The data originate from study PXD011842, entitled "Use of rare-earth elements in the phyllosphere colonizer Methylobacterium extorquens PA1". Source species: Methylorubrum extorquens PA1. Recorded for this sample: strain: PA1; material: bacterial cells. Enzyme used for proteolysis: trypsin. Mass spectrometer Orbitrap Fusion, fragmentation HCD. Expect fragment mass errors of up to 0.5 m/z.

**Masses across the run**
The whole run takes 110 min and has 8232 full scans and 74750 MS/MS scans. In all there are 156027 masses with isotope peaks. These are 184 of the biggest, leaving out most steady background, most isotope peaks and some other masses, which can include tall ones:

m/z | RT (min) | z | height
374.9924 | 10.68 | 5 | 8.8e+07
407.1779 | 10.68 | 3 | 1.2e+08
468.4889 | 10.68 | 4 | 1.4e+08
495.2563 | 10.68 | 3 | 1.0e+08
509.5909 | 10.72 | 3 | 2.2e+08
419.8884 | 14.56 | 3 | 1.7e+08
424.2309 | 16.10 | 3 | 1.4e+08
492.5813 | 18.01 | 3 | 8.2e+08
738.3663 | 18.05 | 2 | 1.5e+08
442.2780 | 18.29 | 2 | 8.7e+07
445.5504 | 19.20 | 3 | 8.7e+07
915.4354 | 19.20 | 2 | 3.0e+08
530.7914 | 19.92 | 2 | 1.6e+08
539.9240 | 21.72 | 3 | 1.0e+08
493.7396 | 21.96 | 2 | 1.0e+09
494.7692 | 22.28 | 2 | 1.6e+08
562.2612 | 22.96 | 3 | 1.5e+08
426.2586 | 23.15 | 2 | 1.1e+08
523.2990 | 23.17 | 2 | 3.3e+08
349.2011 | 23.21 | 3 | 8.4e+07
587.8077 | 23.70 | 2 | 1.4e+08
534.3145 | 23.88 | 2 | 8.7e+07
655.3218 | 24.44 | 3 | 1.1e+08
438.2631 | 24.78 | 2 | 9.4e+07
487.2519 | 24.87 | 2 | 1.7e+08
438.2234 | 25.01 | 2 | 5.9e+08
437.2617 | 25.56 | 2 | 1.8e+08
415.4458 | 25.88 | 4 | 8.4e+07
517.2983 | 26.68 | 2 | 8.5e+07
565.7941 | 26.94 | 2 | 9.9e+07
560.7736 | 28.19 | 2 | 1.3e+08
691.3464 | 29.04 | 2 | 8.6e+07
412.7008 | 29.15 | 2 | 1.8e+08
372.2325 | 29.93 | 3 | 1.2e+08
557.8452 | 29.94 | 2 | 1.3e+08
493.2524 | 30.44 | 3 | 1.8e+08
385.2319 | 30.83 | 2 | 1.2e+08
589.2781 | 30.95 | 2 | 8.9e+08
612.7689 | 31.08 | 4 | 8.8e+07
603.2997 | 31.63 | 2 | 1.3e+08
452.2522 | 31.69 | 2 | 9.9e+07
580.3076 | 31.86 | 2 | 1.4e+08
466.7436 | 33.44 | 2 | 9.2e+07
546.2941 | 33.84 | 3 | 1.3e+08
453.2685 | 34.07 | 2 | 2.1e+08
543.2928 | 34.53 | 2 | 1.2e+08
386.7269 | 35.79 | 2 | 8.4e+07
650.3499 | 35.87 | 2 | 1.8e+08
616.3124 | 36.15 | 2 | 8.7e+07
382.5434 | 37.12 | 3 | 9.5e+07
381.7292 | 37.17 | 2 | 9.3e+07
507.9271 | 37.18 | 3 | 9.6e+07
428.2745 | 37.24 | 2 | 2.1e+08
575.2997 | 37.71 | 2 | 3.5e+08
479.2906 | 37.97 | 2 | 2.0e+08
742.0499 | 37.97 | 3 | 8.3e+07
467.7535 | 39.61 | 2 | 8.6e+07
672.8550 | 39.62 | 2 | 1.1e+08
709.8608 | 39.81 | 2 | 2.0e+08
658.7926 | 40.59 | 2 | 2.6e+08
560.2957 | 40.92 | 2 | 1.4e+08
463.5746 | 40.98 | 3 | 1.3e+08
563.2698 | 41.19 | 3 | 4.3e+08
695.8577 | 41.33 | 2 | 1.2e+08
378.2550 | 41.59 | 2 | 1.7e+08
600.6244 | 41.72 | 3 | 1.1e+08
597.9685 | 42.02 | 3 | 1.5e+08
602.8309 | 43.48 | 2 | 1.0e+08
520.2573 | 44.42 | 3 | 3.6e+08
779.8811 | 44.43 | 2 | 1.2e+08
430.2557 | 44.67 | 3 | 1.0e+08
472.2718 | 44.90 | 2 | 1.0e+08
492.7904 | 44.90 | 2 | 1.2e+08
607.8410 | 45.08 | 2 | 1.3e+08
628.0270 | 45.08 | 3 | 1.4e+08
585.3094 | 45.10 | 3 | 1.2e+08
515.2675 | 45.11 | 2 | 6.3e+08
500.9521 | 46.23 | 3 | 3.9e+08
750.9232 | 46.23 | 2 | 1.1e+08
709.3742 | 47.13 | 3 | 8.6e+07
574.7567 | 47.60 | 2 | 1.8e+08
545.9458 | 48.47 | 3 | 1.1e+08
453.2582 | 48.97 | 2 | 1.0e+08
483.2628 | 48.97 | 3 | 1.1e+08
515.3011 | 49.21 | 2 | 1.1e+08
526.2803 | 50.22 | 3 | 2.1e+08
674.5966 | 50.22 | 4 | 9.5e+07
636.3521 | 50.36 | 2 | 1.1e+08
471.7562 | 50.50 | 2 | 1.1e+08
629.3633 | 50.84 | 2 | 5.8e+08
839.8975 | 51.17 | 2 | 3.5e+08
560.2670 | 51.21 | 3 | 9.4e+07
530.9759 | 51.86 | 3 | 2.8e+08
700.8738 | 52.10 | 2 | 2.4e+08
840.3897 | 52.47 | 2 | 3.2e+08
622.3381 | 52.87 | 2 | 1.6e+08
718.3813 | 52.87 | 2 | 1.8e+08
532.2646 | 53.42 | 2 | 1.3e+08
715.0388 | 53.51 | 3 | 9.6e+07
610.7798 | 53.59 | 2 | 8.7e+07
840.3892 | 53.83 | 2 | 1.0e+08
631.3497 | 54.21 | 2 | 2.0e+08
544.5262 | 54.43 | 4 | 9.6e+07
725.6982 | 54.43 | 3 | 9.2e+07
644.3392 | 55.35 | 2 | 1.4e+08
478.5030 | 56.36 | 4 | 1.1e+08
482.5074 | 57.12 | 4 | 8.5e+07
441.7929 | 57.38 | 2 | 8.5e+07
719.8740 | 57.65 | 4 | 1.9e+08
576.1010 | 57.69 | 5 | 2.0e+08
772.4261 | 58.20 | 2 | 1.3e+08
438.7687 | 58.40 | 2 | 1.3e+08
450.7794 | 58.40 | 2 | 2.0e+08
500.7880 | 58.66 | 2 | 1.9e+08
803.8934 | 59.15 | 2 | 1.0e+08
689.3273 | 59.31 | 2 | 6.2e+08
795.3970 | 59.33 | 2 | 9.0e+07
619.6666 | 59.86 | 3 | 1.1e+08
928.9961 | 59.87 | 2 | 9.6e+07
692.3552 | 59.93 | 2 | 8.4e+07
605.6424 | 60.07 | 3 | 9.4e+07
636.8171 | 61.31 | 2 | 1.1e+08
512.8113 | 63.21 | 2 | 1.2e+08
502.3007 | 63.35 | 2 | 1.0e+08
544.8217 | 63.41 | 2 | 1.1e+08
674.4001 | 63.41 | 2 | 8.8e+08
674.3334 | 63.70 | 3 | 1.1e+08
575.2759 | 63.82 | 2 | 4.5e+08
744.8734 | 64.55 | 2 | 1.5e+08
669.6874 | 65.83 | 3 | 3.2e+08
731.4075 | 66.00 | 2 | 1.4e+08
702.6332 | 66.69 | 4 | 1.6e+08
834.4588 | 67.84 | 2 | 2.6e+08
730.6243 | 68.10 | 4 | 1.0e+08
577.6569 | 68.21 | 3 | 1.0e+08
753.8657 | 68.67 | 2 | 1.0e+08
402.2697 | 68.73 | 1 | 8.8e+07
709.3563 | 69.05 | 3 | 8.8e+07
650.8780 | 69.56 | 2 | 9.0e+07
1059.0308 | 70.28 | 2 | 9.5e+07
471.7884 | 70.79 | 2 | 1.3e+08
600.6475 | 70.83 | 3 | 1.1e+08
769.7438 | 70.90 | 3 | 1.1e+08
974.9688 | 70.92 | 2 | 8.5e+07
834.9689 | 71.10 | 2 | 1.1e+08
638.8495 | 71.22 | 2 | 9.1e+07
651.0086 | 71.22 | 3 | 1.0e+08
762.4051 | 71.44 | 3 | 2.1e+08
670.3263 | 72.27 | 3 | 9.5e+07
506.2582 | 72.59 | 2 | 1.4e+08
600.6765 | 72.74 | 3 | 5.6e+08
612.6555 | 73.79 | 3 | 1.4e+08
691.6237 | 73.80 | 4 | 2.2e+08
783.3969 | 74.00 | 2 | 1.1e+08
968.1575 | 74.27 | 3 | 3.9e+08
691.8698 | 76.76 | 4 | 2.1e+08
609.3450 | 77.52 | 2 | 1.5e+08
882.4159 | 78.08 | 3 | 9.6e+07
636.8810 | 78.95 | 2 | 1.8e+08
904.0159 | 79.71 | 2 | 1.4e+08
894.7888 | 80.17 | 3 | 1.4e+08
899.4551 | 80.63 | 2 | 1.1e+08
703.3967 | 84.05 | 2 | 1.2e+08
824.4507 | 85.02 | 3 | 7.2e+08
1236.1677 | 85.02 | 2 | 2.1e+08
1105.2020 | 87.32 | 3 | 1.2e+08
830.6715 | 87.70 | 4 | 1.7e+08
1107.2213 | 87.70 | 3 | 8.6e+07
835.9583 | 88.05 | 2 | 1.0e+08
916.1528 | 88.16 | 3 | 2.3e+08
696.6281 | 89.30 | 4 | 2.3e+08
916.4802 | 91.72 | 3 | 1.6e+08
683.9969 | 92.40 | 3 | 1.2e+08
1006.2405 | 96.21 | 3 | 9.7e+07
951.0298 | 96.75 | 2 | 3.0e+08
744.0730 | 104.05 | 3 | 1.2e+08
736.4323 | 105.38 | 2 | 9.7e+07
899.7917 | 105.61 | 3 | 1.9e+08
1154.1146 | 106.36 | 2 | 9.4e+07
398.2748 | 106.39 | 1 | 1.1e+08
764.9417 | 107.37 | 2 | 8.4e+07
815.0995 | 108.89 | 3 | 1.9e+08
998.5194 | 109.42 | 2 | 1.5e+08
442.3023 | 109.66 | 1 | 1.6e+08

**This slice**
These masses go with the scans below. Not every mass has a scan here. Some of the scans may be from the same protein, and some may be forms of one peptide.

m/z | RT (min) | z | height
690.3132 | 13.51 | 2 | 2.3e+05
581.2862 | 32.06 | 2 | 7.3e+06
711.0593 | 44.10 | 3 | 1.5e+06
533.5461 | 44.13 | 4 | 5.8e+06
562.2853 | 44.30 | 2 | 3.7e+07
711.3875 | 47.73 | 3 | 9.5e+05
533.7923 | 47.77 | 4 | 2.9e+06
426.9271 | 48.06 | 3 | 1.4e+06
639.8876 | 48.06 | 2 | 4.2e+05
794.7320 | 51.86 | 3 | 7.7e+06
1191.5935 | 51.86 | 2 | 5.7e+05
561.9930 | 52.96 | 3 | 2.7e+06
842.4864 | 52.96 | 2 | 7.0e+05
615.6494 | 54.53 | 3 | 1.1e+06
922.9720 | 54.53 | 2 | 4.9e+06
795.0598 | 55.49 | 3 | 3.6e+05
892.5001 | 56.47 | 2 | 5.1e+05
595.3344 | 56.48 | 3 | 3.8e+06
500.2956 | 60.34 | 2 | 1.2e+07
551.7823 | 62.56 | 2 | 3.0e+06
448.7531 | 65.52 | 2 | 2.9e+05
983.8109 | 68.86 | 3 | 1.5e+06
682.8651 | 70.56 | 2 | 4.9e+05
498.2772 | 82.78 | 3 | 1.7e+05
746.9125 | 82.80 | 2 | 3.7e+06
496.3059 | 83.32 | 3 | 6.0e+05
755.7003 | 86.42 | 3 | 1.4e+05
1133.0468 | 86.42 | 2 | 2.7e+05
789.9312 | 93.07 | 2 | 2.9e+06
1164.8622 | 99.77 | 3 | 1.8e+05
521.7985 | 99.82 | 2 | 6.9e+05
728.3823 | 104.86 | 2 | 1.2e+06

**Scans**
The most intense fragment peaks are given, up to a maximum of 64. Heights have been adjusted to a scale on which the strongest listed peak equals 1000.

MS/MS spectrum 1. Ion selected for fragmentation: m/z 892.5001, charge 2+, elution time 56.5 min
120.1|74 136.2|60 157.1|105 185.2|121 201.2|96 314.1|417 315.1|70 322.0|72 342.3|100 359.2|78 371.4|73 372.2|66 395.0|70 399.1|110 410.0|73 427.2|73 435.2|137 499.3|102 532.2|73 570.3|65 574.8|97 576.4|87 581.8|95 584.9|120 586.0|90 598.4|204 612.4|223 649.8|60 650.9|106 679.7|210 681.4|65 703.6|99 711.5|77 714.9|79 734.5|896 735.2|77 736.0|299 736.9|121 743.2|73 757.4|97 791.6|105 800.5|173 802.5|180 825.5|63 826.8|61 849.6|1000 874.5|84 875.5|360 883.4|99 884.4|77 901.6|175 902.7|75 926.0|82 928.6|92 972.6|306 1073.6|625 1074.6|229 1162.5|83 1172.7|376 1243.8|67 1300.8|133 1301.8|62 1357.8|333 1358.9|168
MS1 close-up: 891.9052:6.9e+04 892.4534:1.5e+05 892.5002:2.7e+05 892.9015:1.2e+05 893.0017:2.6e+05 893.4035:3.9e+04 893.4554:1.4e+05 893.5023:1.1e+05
Fragment matches: 802.5: y7, 901.6: y8 +V, 972.6: y9 +A, 1073.6: y10 +T, 1172.7: y11 +V, 1243.8: y12 +A, 1300.8: y13 +G, 650.9: y13²⁺, 1357.8: y14 +G, 679.7: y14²⁺, 736.0: y15²⁺ +I, 800.5: y16²⁺ +E, 185.2: b2 +IA, 314.1: b3 +E, 427.2: b4 +I, 612.4: b7 +GGA, 711.5: b8 +V, 791.6: y16-H2O²⁺, 157.1: a2 or y1-H2O, 902.7: y8 M+1, 1074.6: y10 M+1, 1301.8: y13 M+1, 1358.9: y14 M+1
Match: IAEIGGAVTAVEAGELKR (secure)
Source protein: Methylmalonyl-CoA mutase, large subunit (Mchl_0334, B7KYZ8, Methylorubrum extorquens)

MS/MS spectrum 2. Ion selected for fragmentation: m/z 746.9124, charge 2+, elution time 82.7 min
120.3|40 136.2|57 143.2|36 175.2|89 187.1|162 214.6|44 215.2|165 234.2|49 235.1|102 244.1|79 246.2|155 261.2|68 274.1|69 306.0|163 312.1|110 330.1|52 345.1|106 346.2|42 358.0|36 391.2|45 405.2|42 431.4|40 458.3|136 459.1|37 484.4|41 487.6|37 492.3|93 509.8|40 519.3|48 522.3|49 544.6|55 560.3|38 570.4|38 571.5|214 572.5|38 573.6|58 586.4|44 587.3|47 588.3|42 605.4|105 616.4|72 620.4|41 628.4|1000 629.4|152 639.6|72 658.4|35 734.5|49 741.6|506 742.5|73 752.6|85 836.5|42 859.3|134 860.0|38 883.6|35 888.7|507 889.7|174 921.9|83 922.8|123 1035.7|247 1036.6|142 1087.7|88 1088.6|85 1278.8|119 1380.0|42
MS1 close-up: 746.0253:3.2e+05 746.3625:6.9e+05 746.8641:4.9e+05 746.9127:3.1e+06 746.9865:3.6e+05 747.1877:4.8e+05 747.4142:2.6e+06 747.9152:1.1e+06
Fragment matches: 175.2: y1 +R, 274.1: y2 +V, 571.5: y5 +PSL, 628.4: y6 +G, 741.6: y7 +L, 888.7: y8 +F, 1035.7: y9 +F, 1278.8: y11 +DQ, 215.2: b2 +IT, 458.3: b4 +DQ, 605.4: b5 +F, 752.6: b6 +F, 306.0: y6-H2O²⁺, 587.3: b5-H2O, 734.5: b6-H2O, 187.1: a2, 120.3: F immonium, 572.5: y5 M+1, 629.4: y6 M+1, 742.5: y7 M+1, 889.7: y8 M+1, 1036.6: y9 M+1
Match: ITDQFFLGPSLVR (secure)
Source protein: Outer membrane protein assembly factor BamA (bamA, B7KZG8, Methylorubrum extorquens)

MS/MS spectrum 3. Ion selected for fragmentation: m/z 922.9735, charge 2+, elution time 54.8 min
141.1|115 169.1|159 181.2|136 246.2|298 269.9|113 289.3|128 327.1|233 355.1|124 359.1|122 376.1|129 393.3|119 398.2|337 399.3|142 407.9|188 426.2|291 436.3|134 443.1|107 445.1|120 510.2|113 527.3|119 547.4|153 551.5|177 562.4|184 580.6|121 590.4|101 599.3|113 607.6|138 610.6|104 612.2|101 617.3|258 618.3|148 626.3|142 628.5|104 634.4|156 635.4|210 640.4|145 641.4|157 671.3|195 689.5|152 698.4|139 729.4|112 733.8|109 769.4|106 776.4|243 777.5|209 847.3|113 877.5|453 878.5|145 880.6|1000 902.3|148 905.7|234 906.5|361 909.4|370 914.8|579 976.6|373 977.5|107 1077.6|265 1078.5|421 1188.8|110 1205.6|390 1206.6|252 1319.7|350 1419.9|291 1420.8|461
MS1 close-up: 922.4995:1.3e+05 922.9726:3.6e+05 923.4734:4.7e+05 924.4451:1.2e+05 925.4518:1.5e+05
Fragment matches: 246.2: y2 +AR, 689.5: y7, 776.4: y8 +S, 877.5: y9 +T, 976.6: y10 +V, 1077.6: y11 +T, 1205.6: y12 +Q, 1419.9: y14 +TL, 169.1: b2 +AP, 327.1: b4 +TG, 426.2: b5 +V, 527.3: b6 +T, 640.4: b7 +L, 141.1: a2, 398.2: a5, 878.5: y9 M+1, 977.5: y10 M+1, 1206.6: y12 M+1
Match: APTGVTLQTVTSGAAEDAR (secure)
Source protein: Methylmalonyl-CoA mutase, large subunit (Mchl_0334, B7KYZ8, Methylorubrum extorquens)

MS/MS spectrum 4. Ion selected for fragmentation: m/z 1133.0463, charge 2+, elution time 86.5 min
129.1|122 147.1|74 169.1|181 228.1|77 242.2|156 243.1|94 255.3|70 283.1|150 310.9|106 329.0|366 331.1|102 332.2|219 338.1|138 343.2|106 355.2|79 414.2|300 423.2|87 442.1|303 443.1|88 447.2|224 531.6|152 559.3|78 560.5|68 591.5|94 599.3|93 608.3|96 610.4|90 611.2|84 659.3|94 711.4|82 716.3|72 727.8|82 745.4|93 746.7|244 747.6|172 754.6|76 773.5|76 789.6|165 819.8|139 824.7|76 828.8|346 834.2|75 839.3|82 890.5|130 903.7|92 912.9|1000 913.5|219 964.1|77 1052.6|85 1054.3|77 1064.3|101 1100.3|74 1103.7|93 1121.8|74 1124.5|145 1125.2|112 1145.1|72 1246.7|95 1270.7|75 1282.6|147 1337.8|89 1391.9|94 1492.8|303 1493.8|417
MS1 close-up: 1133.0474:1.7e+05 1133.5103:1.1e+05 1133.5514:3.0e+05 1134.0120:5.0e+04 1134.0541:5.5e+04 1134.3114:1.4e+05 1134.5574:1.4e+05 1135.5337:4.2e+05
Fragment matches: 147.1: y1 +K, 331.1: y3 +AL, 531.6: y5 +SI, 1121.8: y11, 1492.8: y14 +PNC[Carbamidomethyl], 746.7: y14²⁺, 828.8: y15²⁺ +Y, 912.9: y17²⁺ +PA, 329.0: b4, 442.1: b5 +L, 610.4: b7 +PA, 773.5: b8 +Y, 129.1: y1-H2O, 242.2: y2-H2O, 414.2: a5, 745.4: a8, 903.7: y9 or y17-H2O²⁺, 443.1: b5 M+1
Match: DVGGLPAYPNC[Carbamidomethyl]AFDGEASIALK (probable)
Source protein: Outer membrane protein assembly factor BamA (bamA, B7KZG8, Methylorubrum extorquens)

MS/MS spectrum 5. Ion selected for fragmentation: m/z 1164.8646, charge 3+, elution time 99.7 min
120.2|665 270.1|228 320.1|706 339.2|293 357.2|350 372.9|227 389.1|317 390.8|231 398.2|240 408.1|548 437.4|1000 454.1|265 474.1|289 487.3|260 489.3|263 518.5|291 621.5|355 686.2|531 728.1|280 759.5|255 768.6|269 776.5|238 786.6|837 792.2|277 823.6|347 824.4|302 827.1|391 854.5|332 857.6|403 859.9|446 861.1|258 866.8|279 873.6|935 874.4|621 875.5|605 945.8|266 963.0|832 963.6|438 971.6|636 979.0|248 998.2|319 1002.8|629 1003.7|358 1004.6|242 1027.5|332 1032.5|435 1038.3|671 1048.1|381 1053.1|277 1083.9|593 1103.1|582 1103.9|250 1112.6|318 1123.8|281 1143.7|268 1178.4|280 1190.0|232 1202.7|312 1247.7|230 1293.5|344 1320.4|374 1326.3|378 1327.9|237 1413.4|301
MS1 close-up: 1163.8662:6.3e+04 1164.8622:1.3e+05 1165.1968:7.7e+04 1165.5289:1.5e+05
Fragment matches: 487.3: y4, 776.5: y6 +EC[Carbamidomethyl], 873.6: y7 +P, 437.4: y7²⁺, 1002.8: y8 +E, 1202.7: y10 +TV, 786.6: y15²⁺, 859.9: y16²⁺ +F, 320.1: b3 +DGF, 823.6: b8, 489.3: b10²⁺ +PG, 759.5: y6-NH3, 120.2: F immonium, 874.4: y7 M+1, 1003.7: y8 M+1
Match: DGFIN[Deamidated]GFAPGSGC[Carbamidomethyl]NYTNFGAGAITVEPEC[Carbamidomethyl]VNVR via the M+1 peak (favoured)
Source protein: Outer membrane protein assembly factor BamA (bamA, B7KZG8, Methylorubrum extorquens), if the peptide is right

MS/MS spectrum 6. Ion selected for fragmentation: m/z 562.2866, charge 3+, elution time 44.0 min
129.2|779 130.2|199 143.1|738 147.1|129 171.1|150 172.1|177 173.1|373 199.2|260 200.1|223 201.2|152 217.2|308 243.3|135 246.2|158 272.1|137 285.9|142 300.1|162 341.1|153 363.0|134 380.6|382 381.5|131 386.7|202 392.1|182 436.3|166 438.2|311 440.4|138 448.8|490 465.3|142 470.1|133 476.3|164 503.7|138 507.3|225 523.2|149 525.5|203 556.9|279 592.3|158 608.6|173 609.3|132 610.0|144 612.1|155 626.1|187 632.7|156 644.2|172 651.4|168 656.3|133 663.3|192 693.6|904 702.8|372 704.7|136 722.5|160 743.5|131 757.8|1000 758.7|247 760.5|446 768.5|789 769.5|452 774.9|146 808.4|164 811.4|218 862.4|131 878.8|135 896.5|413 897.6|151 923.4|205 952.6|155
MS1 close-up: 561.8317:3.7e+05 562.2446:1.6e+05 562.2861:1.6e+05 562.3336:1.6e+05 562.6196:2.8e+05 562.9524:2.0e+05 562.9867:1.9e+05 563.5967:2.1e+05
Fragment matches: no assignments
Match: none found

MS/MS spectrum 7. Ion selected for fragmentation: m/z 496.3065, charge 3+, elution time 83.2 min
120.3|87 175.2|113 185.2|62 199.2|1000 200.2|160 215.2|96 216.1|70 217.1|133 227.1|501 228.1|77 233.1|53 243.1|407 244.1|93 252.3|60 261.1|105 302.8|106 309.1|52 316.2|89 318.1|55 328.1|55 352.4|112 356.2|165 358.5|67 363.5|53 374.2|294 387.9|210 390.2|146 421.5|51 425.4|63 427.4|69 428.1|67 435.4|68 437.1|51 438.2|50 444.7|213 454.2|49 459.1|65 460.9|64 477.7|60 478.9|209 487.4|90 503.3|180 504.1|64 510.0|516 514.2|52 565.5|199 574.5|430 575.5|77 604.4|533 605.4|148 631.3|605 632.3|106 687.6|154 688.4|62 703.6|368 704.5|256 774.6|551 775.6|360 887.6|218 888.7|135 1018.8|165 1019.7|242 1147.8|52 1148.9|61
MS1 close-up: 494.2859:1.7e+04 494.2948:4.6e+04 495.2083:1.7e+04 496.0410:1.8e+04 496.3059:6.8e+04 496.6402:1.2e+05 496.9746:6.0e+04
Fragment matches: 175.2: y1 +R, 390.2: y3 +SK, 503.3: y4 +L, 252.3: y4²⁺, 604.4: y5 +T, 302.8: y5²⁺, 703.6: y6 +V, 352.4: y6²⁺, 774.6: y7 +A, 387.9: y7²⁺, 887.6: y8 +L, 444.7: y8²⁺, 1018.8: y9 +M, 510.0: y9²⁺, 1147.8: y10 +E, 574.5: y10²⁺, 631.3: y11²⁺ +I, 687.6: y12²⁺ +L, 227.1: b2 +IL, 435.4: y8-H2O²⁺, 565.5: y10-H2O²⁺, 199.2: a2, 504.1: y4 M+1, 605.4: y5 M+1, 775.6: y7 M+1, 888.7: y8 M+1
Match: ILIEMLAVTLSKR (secure)
Source protein: Methylmalonyl-CoA mutase, large subunit (Mchl_0334, B7KYZ8, Methylorubrum extorquens)

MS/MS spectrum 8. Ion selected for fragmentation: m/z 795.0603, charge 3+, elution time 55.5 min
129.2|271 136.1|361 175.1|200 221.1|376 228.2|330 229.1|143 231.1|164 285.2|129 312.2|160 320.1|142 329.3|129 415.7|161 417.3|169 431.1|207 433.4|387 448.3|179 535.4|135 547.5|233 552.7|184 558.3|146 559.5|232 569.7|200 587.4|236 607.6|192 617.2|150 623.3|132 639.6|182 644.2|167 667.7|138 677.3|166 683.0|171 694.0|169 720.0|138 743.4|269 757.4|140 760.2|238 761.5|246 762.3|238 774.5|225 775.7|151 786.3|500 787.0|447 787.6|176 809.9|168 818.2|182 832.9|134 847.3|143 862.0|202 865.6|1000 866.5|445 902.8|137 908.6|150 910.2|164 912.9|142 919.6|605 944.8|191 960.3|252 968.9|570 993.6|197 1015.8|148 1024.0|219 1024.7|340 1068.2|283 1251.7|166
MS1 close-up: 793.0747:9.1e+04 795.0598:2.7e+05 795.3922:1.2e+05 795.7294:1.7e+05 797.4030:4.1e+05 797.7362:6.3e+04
Fragment matches: 175.1: y1 +R, 312.2: y2 +H, 639.6: y5 +NNV, 865.6: y7 +PE, 433.4: y7²⁺, 993.6: y8 +Q, 1251.7: y10 +EQ[Deamidated], 862.0: y15²⁺, 968.9: y17²⁺ +VN, 221.1: b2 +YG, 320.1: b3 +V, 448.3: b4 +Q, 547.5: b5 +V, 760.2: b14²⁺, 136.1: Y immonium, 866.5: y7 M+1
Match: YGVQVNSLGLTEQ[Deamidated]QPENNVHR (uncertain); or YGVQVN[Deamidated]SLGLTEQQPENNVHR (outside chance); or YGVQVNSLGLTEQQ[Deamidated]PENNVHR (outside chance); or YGVQVNSLGLTEQQPENN[Deamidated]VHR (outside chance)
The doubt is over which residue is modified.
Source protein: Methylmalonyl-CoA mutase, large subunit (Mchl_0334, B7KYZ8, Methylorubrum extorquens)

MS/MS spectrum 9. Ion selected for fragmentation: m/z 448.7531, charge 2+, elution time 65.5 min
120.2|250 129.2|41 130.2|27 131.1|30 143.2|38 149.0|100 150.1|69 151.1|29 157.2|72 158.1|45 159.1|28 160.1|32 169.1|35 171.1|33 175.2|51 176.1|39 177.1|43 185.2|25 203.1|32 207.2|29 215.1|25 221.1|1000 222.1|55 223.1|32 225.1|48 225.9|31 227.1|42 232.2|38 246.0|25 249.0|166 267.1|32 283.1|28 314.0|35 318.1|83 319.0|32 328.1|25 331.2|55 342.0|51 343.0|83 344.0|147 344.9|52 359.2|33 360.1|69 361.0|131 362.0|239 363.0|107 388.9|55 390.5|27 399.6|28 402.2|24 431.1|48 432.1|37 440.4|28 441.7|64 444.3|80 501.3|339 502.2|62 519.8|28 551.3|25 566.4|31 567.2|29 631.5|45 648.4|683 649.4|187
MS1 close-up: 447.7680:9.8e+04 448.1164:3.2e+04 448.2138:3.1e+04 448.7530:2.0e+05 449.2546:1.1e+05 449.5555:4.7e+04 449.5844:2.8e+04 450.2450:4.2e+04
Fragment matches: 175.2: y1 +R, 232.2: y2 +G, 331.2: y3 +V, 444.3: y4 +L, 501.3: y5 +G, 648.4: y6 +F, 249.0: b2 +TF, 566.4: b5 +FGL, 215.1: y2-NH3, 221.1: a2, 120.2: F immonium, 502.2: y5 M+1, 649.4: y6 M+1
Match: TFFGLVGR (secure)
Source protein: TetR family transcriptional regulator (BK022_03460, A0A1S1P9C0, Methylorubrum extorquens)

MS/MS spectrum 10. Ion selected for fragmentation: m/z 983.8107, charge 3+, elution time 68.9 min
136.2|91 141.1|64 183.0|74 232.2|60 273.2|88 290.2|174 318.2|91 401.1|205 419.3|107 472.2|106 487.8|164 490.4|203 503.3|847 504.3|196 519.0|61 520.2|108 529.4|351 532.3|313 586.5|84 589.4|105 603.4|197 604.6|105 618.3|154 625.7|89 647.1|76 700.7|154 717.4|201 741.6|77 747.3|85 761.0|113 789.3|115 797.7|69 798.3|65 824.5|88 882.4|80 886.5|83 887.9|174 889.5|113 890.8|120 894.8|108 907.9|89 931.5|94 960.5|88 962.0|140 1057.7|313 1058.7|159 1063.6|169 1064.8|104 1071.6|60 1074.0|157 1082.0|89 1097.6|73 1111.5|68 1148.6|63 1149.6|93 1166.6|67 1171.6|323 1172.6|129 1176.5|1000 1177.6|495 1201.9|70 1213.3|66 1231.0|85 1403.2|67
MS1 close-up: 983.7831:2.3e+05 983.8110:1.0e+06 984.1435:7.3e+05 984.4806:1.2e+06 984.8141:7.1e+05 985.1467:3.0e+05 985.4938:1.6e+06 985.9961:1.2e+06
Fragment matches: 232.2: y2 +GR, 503.3: y5 +PSS, 618.3: y6 +D, 889.5: y9 +GTI, 960.5: y10 +A, 1057.7: y11 +P, 529.4: y11²⁺, 1171.6: y12 +N, 586.5: y12²⁺, 887.9: y18²⁺, 532.3: b9²⁺, 1176.5: b10 +I, 798.3: b14²⁺, 1166.6: b22²⁺, 824.5: b15-H2O²⁺, 1148.6: a10, 1063.6: b9 or y22-H2O²⁺, 136.2: Y immonium, 504.3: y5 M+1, 1058.7: y11 M+1, 1172.6: y12 M+1, 1177.6: b10 M+1
Match: RPYNDC[Carbamidomethyl]SVAIPGYTAINPAGTIDPSSGR (probable)
Source protein: Outer membrane protein assembly factor BamA (bamA, B7KZG8, Methylorubrum extorquens)

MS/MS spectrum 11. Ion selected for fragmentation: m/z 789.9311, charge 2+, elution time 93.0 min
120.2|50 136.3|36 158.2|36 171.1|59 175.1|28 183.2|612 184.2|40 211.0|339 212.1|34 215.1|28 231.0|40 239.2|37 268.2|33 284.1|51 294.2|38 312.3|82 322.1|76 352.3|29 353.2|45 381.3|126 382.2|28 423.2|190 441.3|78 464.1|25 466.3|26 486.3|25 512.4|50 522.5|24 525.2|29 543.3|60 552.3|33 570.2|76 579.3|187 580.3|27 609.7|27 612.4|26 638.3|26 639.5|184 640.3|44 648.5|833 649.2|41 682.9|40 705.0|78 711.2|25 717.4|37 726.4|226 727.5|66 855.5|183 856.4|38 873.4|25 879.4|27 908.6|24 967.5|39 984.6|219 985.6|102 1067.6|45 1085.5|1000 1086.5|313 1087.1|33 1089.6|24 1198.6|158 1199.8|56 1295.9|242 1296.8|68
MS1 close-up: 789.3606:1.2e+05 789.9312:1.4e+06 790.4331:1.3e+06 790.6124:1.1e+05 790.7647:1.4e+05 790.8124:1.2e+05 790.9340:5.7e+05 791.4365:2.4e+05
Fragment matches: 175.1: y1 +R, 322.1: y2 +F, 423.2: y3 +T, 522.5: y4 +V, 579.3: y5 +G, 726.4: y6 +F, 855.5: y7 +E, 984.6: y8 +E, 1085.5: y9 +T, 543.3: y9²⁺, 1198.6: y10 +I, 1295.9: y11 +P, 648.5: y11²⁺, 705.0: y12²⁺ +L, 171.1: b2 +LG, 284.1: b3 +L, 381.3: b4 +P, 158.2: y1-NH3, 967.5: y8-NH3, 1067.6: y9-H2O, 639.5: y11-H2O²⁺, 466.3: a5, 120.2: F immonium, 382.2: b4 M+1, 580.3: y5 M+1, 727.5: y6 M+1, 856.4: y7 M+1, 985.6: y8 M+1, 1086.5: y9 M+1, 1199.8: y10 M+1, 1296.8: y11 M+1
Match: LGLPITEEFGVTFR (secure)
Source protein: Outer membrane protein assembly factor BamA (bamA, B7KZG8, Methylorubrum extorquens)

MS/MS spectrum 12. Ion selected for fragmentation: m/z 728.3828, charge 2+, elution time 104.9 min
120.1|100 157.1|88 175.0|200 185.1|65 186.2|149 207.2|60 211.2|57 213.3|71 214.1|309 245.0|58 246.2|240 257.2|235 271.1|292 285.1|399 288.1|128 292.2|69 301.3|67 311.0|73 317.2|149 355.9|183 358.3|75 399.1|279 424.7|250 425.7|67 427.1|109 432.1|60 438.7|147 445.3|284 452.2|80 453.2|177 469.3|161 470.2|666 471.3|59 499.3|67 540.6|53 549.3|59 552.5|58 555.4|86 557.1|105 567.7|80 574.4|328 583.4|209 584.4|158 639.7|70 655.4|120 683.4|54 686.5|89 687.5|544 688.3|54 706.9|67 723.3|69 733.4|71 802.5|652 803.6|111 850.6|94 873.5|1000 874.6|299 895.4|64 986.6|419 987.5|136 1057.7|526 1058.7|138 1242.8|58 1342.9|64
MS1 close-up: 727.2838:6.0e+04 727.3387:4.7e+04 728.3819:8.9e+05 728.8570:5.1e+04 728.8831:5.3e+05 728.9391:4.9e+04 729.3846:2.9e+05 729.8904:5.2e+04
Fragment matches: 175.0: y1 +R, 246.2: y2 +A, 317.2: y3 +A, 445.3: y4 +Q, 574.4: y5 +E, 687.5: y6 +L, 802.5: y7 +D, 873.5: y8 +A, 986.6: y9 +L, 1057.7: y10 +A, 1242.8: y12 +GQ, 214.1: b2 +[Carbamyl]-AV, 271.1: b3 +G, 399.1: b4 +Q, 470.2: b5 +A, 583.4: b6 +L, 157.1: y1-H2O, 452.2: b5-H2O, 453.2: b5-NH3, 186.2: a2, 555.4: a6, 471.3: b5 M+1, 803.6: y7 M+1, 874.6: y8 M+1, 987.5: y9 M+1, 1058.7: y10 M+1
Match: [Carbamyl]-AVGQALADLEQAAR (favoured)
Source protein: Methylmalonyl-CoA mutase, large subunit (Mchl_0334, B7KYZ8, Methylorubrum extorquens), if the peptide is right

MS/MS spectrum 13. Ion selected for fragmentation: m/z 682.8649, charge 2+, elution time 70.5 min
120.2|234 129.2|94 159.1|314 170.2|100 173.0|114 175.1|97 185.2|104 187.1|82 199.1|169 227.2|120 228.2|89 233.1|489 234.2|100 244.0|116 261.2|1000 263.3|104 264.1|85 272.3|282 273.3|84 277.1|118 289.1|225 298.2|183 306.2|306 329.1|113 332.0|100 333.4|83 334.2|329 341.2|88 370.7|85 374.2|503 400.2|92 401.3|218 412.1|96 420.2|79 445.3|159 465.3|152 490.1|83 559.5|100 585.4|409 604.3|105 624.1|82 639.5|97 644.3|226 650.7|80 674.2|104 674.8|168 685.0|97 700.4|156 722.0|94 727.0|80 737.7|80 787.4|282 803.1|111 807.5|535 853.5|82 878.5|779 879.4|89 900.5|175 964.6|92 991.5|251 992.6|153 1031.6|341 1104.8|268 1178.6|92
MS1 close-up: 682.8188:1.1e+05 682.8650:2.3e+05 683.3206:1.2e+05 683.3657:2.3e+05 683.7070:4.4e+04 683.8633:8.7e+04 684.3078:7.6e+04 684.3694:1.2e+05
Fragment matches: 175.1: y1 +R, 272.3: y2 +P, 401.3: y3 +E, 644.3: y5 +QD, 807.5: y6 +Y, 878.5: y7 +A, 991.5: y8 +I, 1104.8: y9 +L, 261.2: b2 +LF, 374.2: b3 +L, 964.6: b8, 233.1: a2, 120.2: F immonium, 879.4: y7 M+1, 992.6: y8 M+1
Match: LFLIAYQDEPR (secure)
Source protein: Putative restriction endonuclease domain-containing protein (BK022_15130, A0A1S1P5W9, Methylorubrum extorquens)

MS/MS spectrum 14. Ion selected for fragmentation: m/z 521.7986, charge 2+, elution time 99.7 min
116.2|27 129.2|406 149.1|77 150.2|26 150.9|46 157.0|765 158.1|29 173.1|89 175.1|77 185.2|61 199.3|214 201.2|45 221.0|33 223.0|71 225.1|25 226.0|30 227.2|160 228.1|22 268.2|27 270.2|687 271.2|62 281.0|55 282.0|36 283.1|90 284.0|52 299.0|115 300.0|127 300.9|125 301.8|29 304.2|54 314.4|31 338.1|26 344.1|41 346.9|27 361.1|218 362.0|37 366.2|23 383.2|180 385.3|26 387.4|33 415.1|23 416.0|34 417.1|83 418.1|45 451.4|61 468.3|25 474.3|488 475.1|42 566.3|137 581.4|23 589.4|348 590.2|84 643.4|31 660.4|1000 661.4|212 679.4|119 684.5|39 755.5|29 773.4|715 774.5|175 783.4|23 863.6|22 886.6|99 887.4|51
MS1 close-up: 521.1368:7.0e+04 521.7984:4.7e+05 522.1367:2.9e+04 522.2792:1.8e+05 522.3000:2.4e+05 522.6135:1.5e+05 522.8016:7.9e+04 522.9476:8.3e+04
Fragment matches: 175.1: y1 +R, 304.2: y2 +E, 361.1: y3 +G, 474.3: y4 +L, 589.4: y5 +D, 660.4: y6 +A, 773.4: y7 +I, 886.6: y8 +L, 157.0: b1 +[Carbamyl]-L, 270.2: b2 +L, 383.2: b3 +I, 344.1: y3-NH3, 643.4: y6-NH3, 129.2: a1, 362.0: y3 M+1, 475.1: y4 M+1, 590.2: y5 M+1, 661.4: y6 M+1, 774.5: y7 M+1
Match: [Carbamyl]-LLIADLGER (probable)
Source protein: Methylmalonyl-CoA mutase, large subunit (Mchl_0334, B7KYZ8, Methylorubrum extorquens)

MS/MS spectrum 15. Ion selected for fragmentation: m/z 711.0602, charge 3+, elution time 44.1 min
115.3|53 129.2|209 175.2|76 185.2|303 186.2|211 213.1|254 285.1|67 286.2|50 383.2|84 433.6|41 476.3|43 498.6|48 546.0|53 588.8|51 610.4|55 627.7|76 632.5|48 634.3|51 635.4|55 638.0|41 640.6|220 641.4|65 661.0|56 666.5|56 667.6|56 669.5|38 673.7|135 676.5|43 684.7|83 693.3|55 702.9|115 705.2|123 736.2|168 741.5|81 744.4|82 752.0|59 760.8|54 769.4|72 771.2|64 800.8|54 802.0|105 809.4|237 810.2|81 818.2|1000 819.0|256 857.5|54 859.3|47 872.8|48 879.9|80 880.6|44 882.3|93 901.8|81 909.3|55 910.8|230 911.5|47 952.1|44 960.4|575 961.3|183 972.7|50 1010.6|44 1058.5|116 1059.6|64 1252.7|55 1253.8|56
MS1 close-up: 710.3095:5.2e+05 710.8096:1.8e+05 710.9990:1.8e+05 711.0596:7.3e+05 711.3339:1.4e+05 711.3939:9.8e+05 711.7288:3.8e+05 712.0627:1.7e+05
Fragment matches: 175.2: y1 +R, 857.5: y8, 1058.5: y10 +SN, 1252.7: y12 +GH, 684.7: y13²⁺ +D, 769.4: y15²⁺ +GL, 818.2: y16²⁺ +P, 882.3: y17²⁺ +K, 910.8: y18²⁺ +G, 960.4: y19²⁺ +V, 640.6: y19³⁺, 673.7: y20³⁺ +V, 213.1: b2 +LV, 383.2: b8²⁺, 638.0: b13²⁺, 666.5: b14²⁺ +G, 185.2: a2, 809.4: y16-NH3²⁺ or y16-H2O²⁺, 901.8: y18-H2O²⁺ or y18-NH3²⁺, 705.2: prec-H2O³⁺, 1059.6: y10 M+1
Match: LVVGKPGLDGHSNGAEQIALR (secure)
Source protein: Methylmalonyl-CoA mutase, large subunit (Mchl_0334, B7KYZ8, Methylorubrum extorquens)

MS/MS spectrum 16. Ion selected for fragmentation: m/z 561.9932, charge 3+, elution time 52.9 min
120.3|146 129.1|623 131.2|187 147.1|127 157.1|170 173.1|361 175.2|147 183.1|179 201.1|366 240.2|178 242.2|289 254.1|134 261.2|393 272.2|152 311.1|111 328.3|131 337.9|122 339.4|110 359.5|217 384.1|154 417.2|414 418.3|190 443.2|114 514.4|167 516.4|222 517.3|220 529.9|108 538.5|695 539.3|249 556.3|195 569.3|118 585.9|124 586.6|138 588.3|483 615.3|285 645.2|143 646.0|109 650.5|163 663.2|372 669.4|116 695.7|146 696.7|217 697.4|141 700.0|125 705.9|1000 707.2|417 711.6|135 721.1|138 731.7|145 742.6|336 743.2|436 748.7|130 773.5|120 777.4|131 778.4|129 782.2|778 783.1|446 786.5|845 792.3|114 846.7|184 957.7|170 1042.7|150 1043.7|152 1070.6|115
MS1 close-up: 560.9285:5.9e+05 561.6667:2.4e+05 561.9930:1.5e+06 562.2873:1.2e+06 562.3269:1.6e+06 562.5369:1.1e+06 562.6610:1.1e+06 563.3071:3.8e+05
Fragment matches: 147.1: y1 +K, 261.2: y2 +N, 131.2: y2²⁺, 417.2: y4 +GV, 516.4: y5 +V, 615.3: y6 +V, 585.9: y11²⁺, 650.5: y12²⁺ +E, 707.2: y13²⁺ +I, 742.6: y14²⁺ +A, 201.1: b2 +IS, 272.2: b3 +A, 514.4: b5 +IE, 663.2: b13²⁺, 129.1: y1-H2O, 183.1: b2-H2O, 254.1: b3-H2O, 173.1: a2, 556.3: prec-H2O³⁺
Match: ISAIEKGEQIVVGVNK (secure)
Source protein: Methylmalonyl-CoA mutase, large subunit (Mchl_0334, B7KYZ8, Methylorubrum extorquens)

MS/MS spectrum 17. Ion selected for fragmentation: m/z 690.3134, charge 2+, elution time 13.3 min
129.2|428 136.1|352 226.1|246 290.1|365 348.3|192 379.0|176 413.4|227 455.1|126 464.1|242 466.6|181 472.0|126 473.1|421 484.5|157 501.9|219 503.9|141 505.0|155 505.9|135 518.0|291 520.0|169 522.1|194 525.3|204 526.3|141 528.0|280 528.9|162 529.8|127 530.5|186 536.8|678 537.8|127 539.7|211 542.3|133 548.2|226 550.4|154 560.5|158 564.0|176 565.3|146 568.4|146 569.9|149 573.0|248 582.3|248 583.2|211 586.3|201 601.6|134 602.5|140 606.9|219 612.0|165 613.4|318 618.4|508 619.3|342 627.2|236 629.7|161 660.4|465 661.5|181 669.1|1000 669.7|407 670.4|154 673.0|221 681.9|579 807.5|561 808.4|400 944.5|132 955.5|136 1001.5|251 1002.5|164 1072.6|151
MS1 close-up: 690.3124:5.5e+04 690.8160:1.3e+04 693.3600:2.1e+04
Fragment matches: 348.3: y3 +SNK, 548.2: y5 +AE, 619.3: y6 +A, 807.5: y8 +ST, 944.5: y9 +H, 473.1: y9²⁺, 1001.5: y10 +G, 1072.6: y11 +A, 536.8: y11²⁺, 618.4: y12²⁺ +Y, 379.0: b3 +[Carbamyl]-TYA, 660.4: b6 +GHS, 129.2: y1-H2O, 290.1: b2-H2O, 136.1: Y immonium, 661.5: b6 M+1, 1002.5: y10 M+1
Match: [Carbamyl]-TYAGHSTAAESNK (probable)
Source protein: Methylmalonyl-CoA mutase, large subunit (Mchl_0334, B7KYZ8, Methylorubrum extorquens)

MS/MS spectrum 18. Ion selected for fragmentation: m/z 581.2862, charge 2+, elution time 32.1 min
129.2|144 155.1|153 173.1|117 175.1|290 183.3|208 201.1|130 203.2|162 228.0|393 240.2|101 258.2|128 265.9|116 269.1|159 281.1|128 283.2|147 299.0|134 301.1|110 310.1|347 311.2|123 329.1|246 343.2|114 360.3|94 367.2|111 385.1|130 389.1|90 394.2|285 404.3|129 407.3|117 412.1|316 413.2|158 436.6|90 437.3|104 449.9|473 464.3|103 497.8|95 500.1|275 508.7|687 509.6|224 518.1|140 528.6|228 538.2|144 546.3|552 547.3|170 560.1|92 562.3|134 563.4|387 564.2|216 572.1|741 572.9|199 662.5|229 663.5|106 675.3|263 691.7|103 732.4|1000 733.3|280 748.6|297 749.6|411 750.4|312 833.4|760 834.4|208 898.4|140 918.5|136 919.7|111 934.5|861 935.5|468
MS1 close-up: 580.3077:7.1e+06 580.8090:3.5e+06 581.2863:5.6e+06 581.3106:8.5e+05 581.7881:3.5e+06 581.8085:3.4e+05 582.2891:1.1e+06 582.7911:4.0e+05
Fragment matches: 175.1: y1 +R, 360.3: y3 +GQ, 546.3: y4 +W, 675.3: y5 +E, 732.4: y6 +G, 833.4: y7 +T, 934.5: y8 +T, 228.0: b3 +AGV, 343.2: y3-NH3, 301.1: a4, 572.1: prec-H2O²⁺, 547.3: y4 M+1, 733.3: y6 M+1, 834.4: y7 M+1, 935.5: y8 M+1
Match: AGVTTGEWGQR (secure)
Source protein: Methylmalonyl-CoA mutase, large subunit (Mchl_0334, B7KYZ8, Methylorubrum extorquens)

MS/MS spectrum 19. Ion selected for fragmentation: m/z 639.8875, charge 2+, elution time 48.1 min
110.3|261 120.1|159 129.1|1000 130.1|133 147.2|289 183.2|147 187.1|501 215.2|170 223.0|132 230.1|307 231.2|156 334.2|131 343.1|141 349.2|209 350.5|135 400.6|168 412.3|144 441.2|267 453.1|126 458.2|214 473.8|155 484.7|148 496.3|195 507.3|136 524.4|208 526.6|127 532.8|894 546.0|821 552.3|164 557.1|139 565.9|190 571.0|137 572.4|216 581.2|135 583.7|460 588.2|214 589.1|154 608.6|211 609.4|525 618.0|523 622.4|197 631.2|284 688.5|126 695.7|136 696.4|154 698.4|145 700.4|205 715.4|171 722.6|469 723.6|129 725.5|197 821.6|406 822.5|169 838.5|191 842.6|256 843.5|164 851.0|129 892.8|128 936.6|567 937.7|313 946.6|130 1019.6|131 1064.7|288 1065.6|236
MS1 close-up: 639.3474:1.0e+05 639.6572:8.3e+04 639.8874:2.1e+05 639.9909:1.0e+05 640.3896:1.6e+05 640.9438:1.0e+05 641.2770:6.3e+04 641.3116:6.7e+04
Fragment matches: 147.2: y1 +K, 349.2: y3 +TT, 496.3: y4 +F, 609.4: y5 +L, 722.6: y6 +I, 821.6: y7 +V, 936.6: y8 +D, 1064.7: y9 +K, 532.8: y9²⁺, 583.7: y10²⁺ +T, 215.2: b2 +LT, 343.1: b3 +K, 458.2: b4 +D, 129.1: y1-H2O, 441.2: b4-NH3, 187.1: a2, 631.2: prec-H2O²⁺, 120.1: F immonium, 723.6: y6 M+1, 822.5: y7 M+1, 937.7: y8 M+1, 1065.6: y9 M+1
Match: LTKDVILFTTK (secure)
Source protein: Methylmalonyl-CoA mutase, large subunit (Mchl_0334, B7KYZ8, Methylorubrum extorquens)

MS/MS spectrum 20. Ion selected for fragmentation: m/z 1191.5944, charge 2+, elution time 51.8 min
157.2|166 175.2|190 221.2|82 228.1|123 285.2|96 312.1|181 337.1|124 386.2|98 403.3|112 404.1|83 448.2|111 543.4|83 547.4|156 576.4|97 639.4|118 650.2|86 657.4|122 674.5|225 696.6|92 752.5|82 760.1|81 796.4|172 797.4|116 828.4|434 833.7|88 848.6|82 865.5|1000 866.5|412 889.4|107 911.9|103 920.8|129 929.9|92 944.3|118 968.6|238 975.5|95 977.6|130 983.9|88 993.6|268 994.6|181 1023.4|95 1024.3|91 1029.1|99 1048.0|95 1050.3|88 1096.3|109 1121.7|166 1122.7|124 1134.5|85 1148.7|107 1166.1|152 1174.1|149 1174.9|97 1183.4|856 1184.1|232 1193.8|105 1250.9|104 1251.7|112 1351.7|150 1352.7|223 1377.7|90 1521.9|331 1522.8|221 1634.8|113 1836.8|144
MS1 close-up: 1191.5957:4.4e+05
Fragment matches: 175.2: y1 +R, 312.1: y2 +H, 639.4: y5 +NNV, 865.5: y7 +PE, 993.6: y8 +Q, 1121.7: y9 +Q, 1351.7: y11 +TE, 1521.9: y13 +GL, 1634.8: y14 +L, 221.2: b2 +YG, 448.2: b4 +VQ, 547.4: b5 +V, 157.2: y1-H2O, 975.5: y8-H2O, 752.5: y13-H2O²⁺, 866.5: y7 M+1, 994.6: y8 M+1, 1122.7: y9 M+1, 1522.8: y13 M+1
Match: YGVQVNSLGLTEQQPENNVHR (secure)
Source protein: Methylmalonyl-CoA mutase, large subunit (Mchl_0334, B7KYZ8, Methylorubrum extorquens)

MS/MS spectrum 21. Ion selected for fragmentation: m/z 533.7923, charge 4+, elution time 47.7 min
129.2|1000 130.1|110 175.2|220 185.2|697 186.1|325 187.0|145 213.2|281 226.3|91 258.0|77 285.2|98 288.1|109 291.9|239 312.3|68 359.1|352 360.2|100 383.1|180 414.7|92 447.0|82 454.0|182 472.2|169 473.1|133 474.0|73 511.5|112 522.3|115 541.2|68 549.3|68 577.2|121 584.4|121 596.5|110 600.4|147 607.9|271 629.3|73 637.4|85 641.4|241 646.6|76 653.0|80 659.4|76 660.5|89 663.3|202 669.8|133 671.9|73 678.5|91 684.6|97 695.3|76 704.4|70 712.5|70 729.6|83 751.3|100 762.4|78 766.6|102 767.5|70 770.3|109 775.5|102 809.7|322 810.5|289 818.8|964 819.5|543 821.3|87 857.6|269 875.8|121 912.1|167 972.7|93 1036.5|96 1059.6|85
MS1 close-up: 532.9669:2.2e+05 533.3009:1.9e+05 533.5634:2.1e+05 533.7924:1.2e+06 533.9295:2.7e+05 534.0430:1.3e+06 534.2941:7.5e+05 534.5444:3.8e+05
Relative to scan 15, the neutral mass is about 0.98 Da heavier. Recurring here: that scan's b2, b8²⁺, y1 and y8.
Fragment matches: 175.2: y1 +R, 288.1: y2 +L, 359.1: y3 +A, 472.2: y4 +I, 600.4: y5 +Q, 729.6: y6 +E, 857.6: y8 +GA, 972.7: y9 +N[Deamidated], 1059.6: y10 +S, 770.3: y15²⁺, 818.8: y16²⁺ +P, 607.9: y18³⁺ +GK, 213.2: b2 +LV, 312.3: b3 +V, 383.1: b8²⁺, 712.5: y6-NH3, 629.3: b13-H2O²⁺, 185.2: a2, 360.2: y3 M+1
Match: LVVGKPGLDGHSN[Deamidated]GAEQIALR (probable)
Source protein: Methylmalonyl-CoA mutase, large subunit (Mchl_0334, B7KYZ8, Methylorubrum extorquens)

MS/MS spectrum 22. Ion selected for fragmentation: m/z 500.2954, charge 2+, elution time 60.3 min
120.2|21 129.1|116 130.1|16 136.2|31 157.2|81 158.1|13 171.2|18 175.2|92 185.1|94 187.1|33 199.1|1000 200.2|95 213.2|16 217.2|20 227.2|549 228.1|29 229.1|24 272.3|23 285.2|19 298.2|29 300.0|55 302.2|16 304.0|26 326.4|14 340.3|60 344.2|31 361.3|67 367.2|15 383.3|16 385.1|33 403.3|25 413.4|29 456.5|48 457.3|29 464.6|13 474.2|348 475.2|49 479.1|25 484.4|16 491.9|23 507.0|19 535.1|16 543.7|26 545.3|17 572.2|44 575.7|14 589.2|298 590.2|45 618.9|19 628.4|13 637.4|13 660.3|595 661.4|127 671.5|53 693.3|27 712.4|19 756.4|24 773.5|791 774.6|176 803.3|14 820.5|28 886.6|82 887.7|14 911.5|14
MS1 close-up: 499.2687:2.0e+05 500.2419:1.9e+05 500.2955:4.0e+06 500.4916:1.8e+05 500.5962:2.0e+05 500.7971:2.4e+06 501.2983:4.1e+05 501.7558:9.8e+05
Compared with scan 14, the neutral mass is about 43.01 Da lighter. Shared peaks include that scan's y1, y2, y3, y4, y5, y6, y7 and y8. Moved by the same mass: that scan's b2 to 227.2, b3 to 340.3.
Fragment matches: 175.2: y1 +R, 304.0: y2 +E, 361.3: y3 +G, 474.2: y4 +L, 589.2: y5 +D, 660.3: y6 +A, 773.5: y7 +I, 886.6: y8 +L, 227.2: b2 +LL, 340.3: b3 +I, 157.2: y1-H2O, 344.2: y3-NH3, 572.2: y5-NH3, 756.4: y7-NH3, 199.1: a2, 475.2: y4 M+1, 590.2: y5 M+1, 661.4: y6 M+1, 774.6: y7 M+1, 887.7: y8 M+1
Match: LLIADLGER (secure)
Source protein: Methylmalonyl-CoA mutase, large subunit (Mchl_0334, B7KYZ8, Methylorubrum extorquens)

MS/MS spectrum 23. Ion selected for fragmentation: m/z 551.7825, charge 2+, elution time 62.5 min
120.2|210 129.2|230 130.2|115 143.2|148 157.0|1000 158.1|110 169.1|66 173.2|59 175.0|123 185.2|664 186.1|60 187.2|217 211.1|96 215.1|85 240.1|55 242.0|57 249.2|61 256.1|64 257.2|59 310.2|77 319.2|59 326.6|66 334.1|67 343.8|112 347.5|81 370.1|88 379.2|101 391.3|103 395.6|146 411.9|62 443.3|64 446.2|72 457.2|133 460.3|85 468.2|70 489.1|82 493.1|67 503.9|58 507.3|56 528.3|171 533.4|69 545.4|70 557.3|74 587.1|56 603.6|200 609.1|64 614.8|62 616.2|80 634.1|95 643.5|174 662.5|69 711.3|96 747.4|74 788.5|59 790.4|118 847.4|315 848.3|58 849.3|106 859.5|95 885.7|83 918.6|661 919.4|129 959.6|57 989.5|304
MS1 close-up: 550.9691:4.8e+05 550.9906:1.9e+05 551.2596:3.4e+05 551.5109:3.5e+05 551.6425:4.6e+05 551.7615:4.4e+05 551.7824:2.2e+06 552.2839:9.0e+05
Fragment matches: 310.2: y2 +YK, 457.2: y3 +F, 528.3: y4 +A, 643.5: y5 +D, 790.4: y6 +F, 395.6: y6²⁺, 847.4: y7 +G, 918.6: y8 +A, 989.5: y9 +A, 185.2: b2 +LA, 256.1: b3 +A, 460.3: b5 +GF, 129.2: y1-H2O, 557.3: b6-H2O, 157.0: a2, 120.2: F immonium, 848.3: y7 M+1, 919.4: y8 M+1
Match: LAAGFDAFYK (secure)
Source protein: Outer membrane protein assembly factor BamA (bamA, B7KZG8, Methylorubrum extorquens)

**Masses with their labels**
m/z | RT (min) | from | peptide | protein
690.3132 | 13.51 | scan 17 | [Carbamyl]-TYAGHSTAAESNK | Methylmalonyl-CoA mutase, large subunit (B7KYZ8)
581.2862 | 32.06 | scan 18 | AGVTTGEWGQR | Methylmalonyl-CoA mutase, large subunit (B7KYZ8)
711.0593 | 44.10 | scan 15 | LVVGKPGLDGHSNGAEQIALR | Methylmalonyl-CoA mutase, large subunit (B7KYZ8)
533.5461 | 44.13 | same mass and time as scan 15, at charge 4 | LVVGKPGLDGHSNGAEQIALR | Methylmalonyl-CoA mutase, large subunit (B7KYZ8)
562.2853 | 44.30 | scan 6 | unknown | -
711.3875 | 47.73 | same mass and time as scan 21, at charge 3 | LVVGKPGLDGHSN[Deamidated]GAEQIALR | Methylmalonyl-CoA mutase, large subunit (B7KYZ8)
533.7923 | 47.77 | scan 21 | LVVGKPGLDGHSN[Deamidated]GAEQIALR | Methylmalonyl-CoA mutase, large subunit (B7KYZ8)
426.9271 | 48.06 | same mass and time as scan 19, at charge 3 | LTKDVILFTTK | Methylmalonyl-CoA mutase, large subunit (B7KYZ8)
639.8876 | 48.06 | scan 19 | LTKDVILFTTK | Methylmalonyl-CoA mutase, large subunit (B7KYZ8)
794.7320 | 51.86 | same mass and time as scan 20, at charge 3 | YGVQVNSLGLTEQQPENNVHR | Methylmalonyl-CoA mutase, large subunit (B7KYZ8)
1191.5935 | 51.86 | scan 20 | YGVQVNSLGLTEQQPENNVHR | Methylmalonyl-CoA mutase, large subunit (B7KYZ8)
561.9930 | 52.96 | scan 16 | ISAIEKGEQIVVGVNK | Methylmalonyl-CoA mutase, large subunit (B7KYZ8)
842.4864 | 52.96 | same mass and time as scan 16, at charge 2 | ISAIEKGEQIVVGVNK | Methylmalonyl-CoA mutase, large subunit (B7KYZ8)
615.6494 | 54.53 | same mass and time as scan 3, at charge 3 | APTGVTLQTVTSGAAEDAR | Methylmalonyl-CoA mutase, large subunit (B7KYZ8)
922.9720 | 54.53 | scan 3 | APTGVTLQTVTSGAAEDAR | Methylmalonyl-CoA mutase, large subunit (B7KYZ8)
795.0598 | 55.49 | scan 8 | YGVQVNSLGLTEQ[Deamidated]QPENNVHR (site uncertain) | Methylmalonyl-CoA mutase, large subunit (B7KYZ8)
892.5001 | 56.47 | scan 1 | IAEIGGAVTAVEAGELKR | Methylmalonyl-CoA mutase, large subunit (B7KYZ8)
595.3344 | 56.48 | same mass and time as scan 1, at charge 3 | IAEIGGAVTAVEAGELKR | Methylmalonyl-CoA mutase, large subunit (B7KYZ8)
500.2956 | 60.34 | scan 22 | LLIADLGER | Methylmalonyl-CoA mutase, large subunit (B7KYZ8)
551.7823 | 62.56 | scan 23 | LAAGFDAFYK | bamA
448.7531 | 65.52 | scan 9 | TFFGLVGR | TetR family transcriptional regulator (A0A1S1P9C0)
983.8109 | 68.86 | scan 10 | RPYNDC[Carbamidomethyl]SVAIPGYTAINPAGTIDPSSGR | bamA
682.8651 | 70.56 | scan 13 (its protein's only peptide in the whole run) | LFLIAYQDEPR | Putative restriction endonuclease domain-containing protein (A0A1S1P5W9) (rests on one peptide)
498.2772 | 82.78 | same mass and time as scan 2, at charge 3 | ITDQFFLGPSLVR | bamA
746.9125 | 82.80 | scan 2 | ITDQFFLGPSLVR | bamA
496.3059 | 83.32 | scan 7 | ILIEMLAVTLSKR | Methylmalonyl-CoA mutase, large subunit (B7KYZ8)
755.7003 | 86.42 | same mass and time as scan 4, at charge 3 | DVGGLPAYPNC[Carbamidomethyl]AFDGEASIALK | bamA
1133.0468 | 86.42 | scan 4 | DVGGLPAYPNC[Carbamidomethyl]AFDGEASIALK | bamA
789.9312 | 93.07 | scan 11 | LGLPITEEFGVTFR | bamA
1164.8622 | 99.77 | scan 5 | DGFIN[Deamidated]GFAPGSGC[Carbamidomethyl]NYTNFGAGAITVEPEC[Carbamidomethyl]VNVR via the M+1 peak (uncertain) | bamA, if the peptide is right
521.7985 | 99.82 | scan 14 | [Carbamyl]-LLIADLGER | Methylmalonyl-CoA mutase, large subunit (B7KYZ8)
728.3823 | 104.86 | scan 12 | [Carbamyl]-AVGQALADLEQAAR (uncertain) | Methylmalonyl-CoA mutase, large subunit (B7KYZ8), if the peptide is right

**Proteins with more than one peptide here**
- Scans 1, 3, 7, 8, 14, 15, 16, 17, 18, 19, 20, 21 and 22: 10 peptides of Methylmalonyl-CoA mutase, large subunit (Mchl_0334, B7KYZ8, Methylorubrum extorquens). These scans cover residues 20-32, 152-162, 264-297, 367-384, 394-409, 479-489, 499-526 and 533-553 of its 688 residues. Scan 12 may belong here too.
- Scans 2, 4, 10, 11 and 23: 5 peptides of Outer membrane protein assembly factor BamA (bamA, B7KZG8, Methylorubrum extorquens). These scans cover residues 486-495, 516-529, 545-594 and 679-691 of its 854 residues. Scan 5 may belong here too.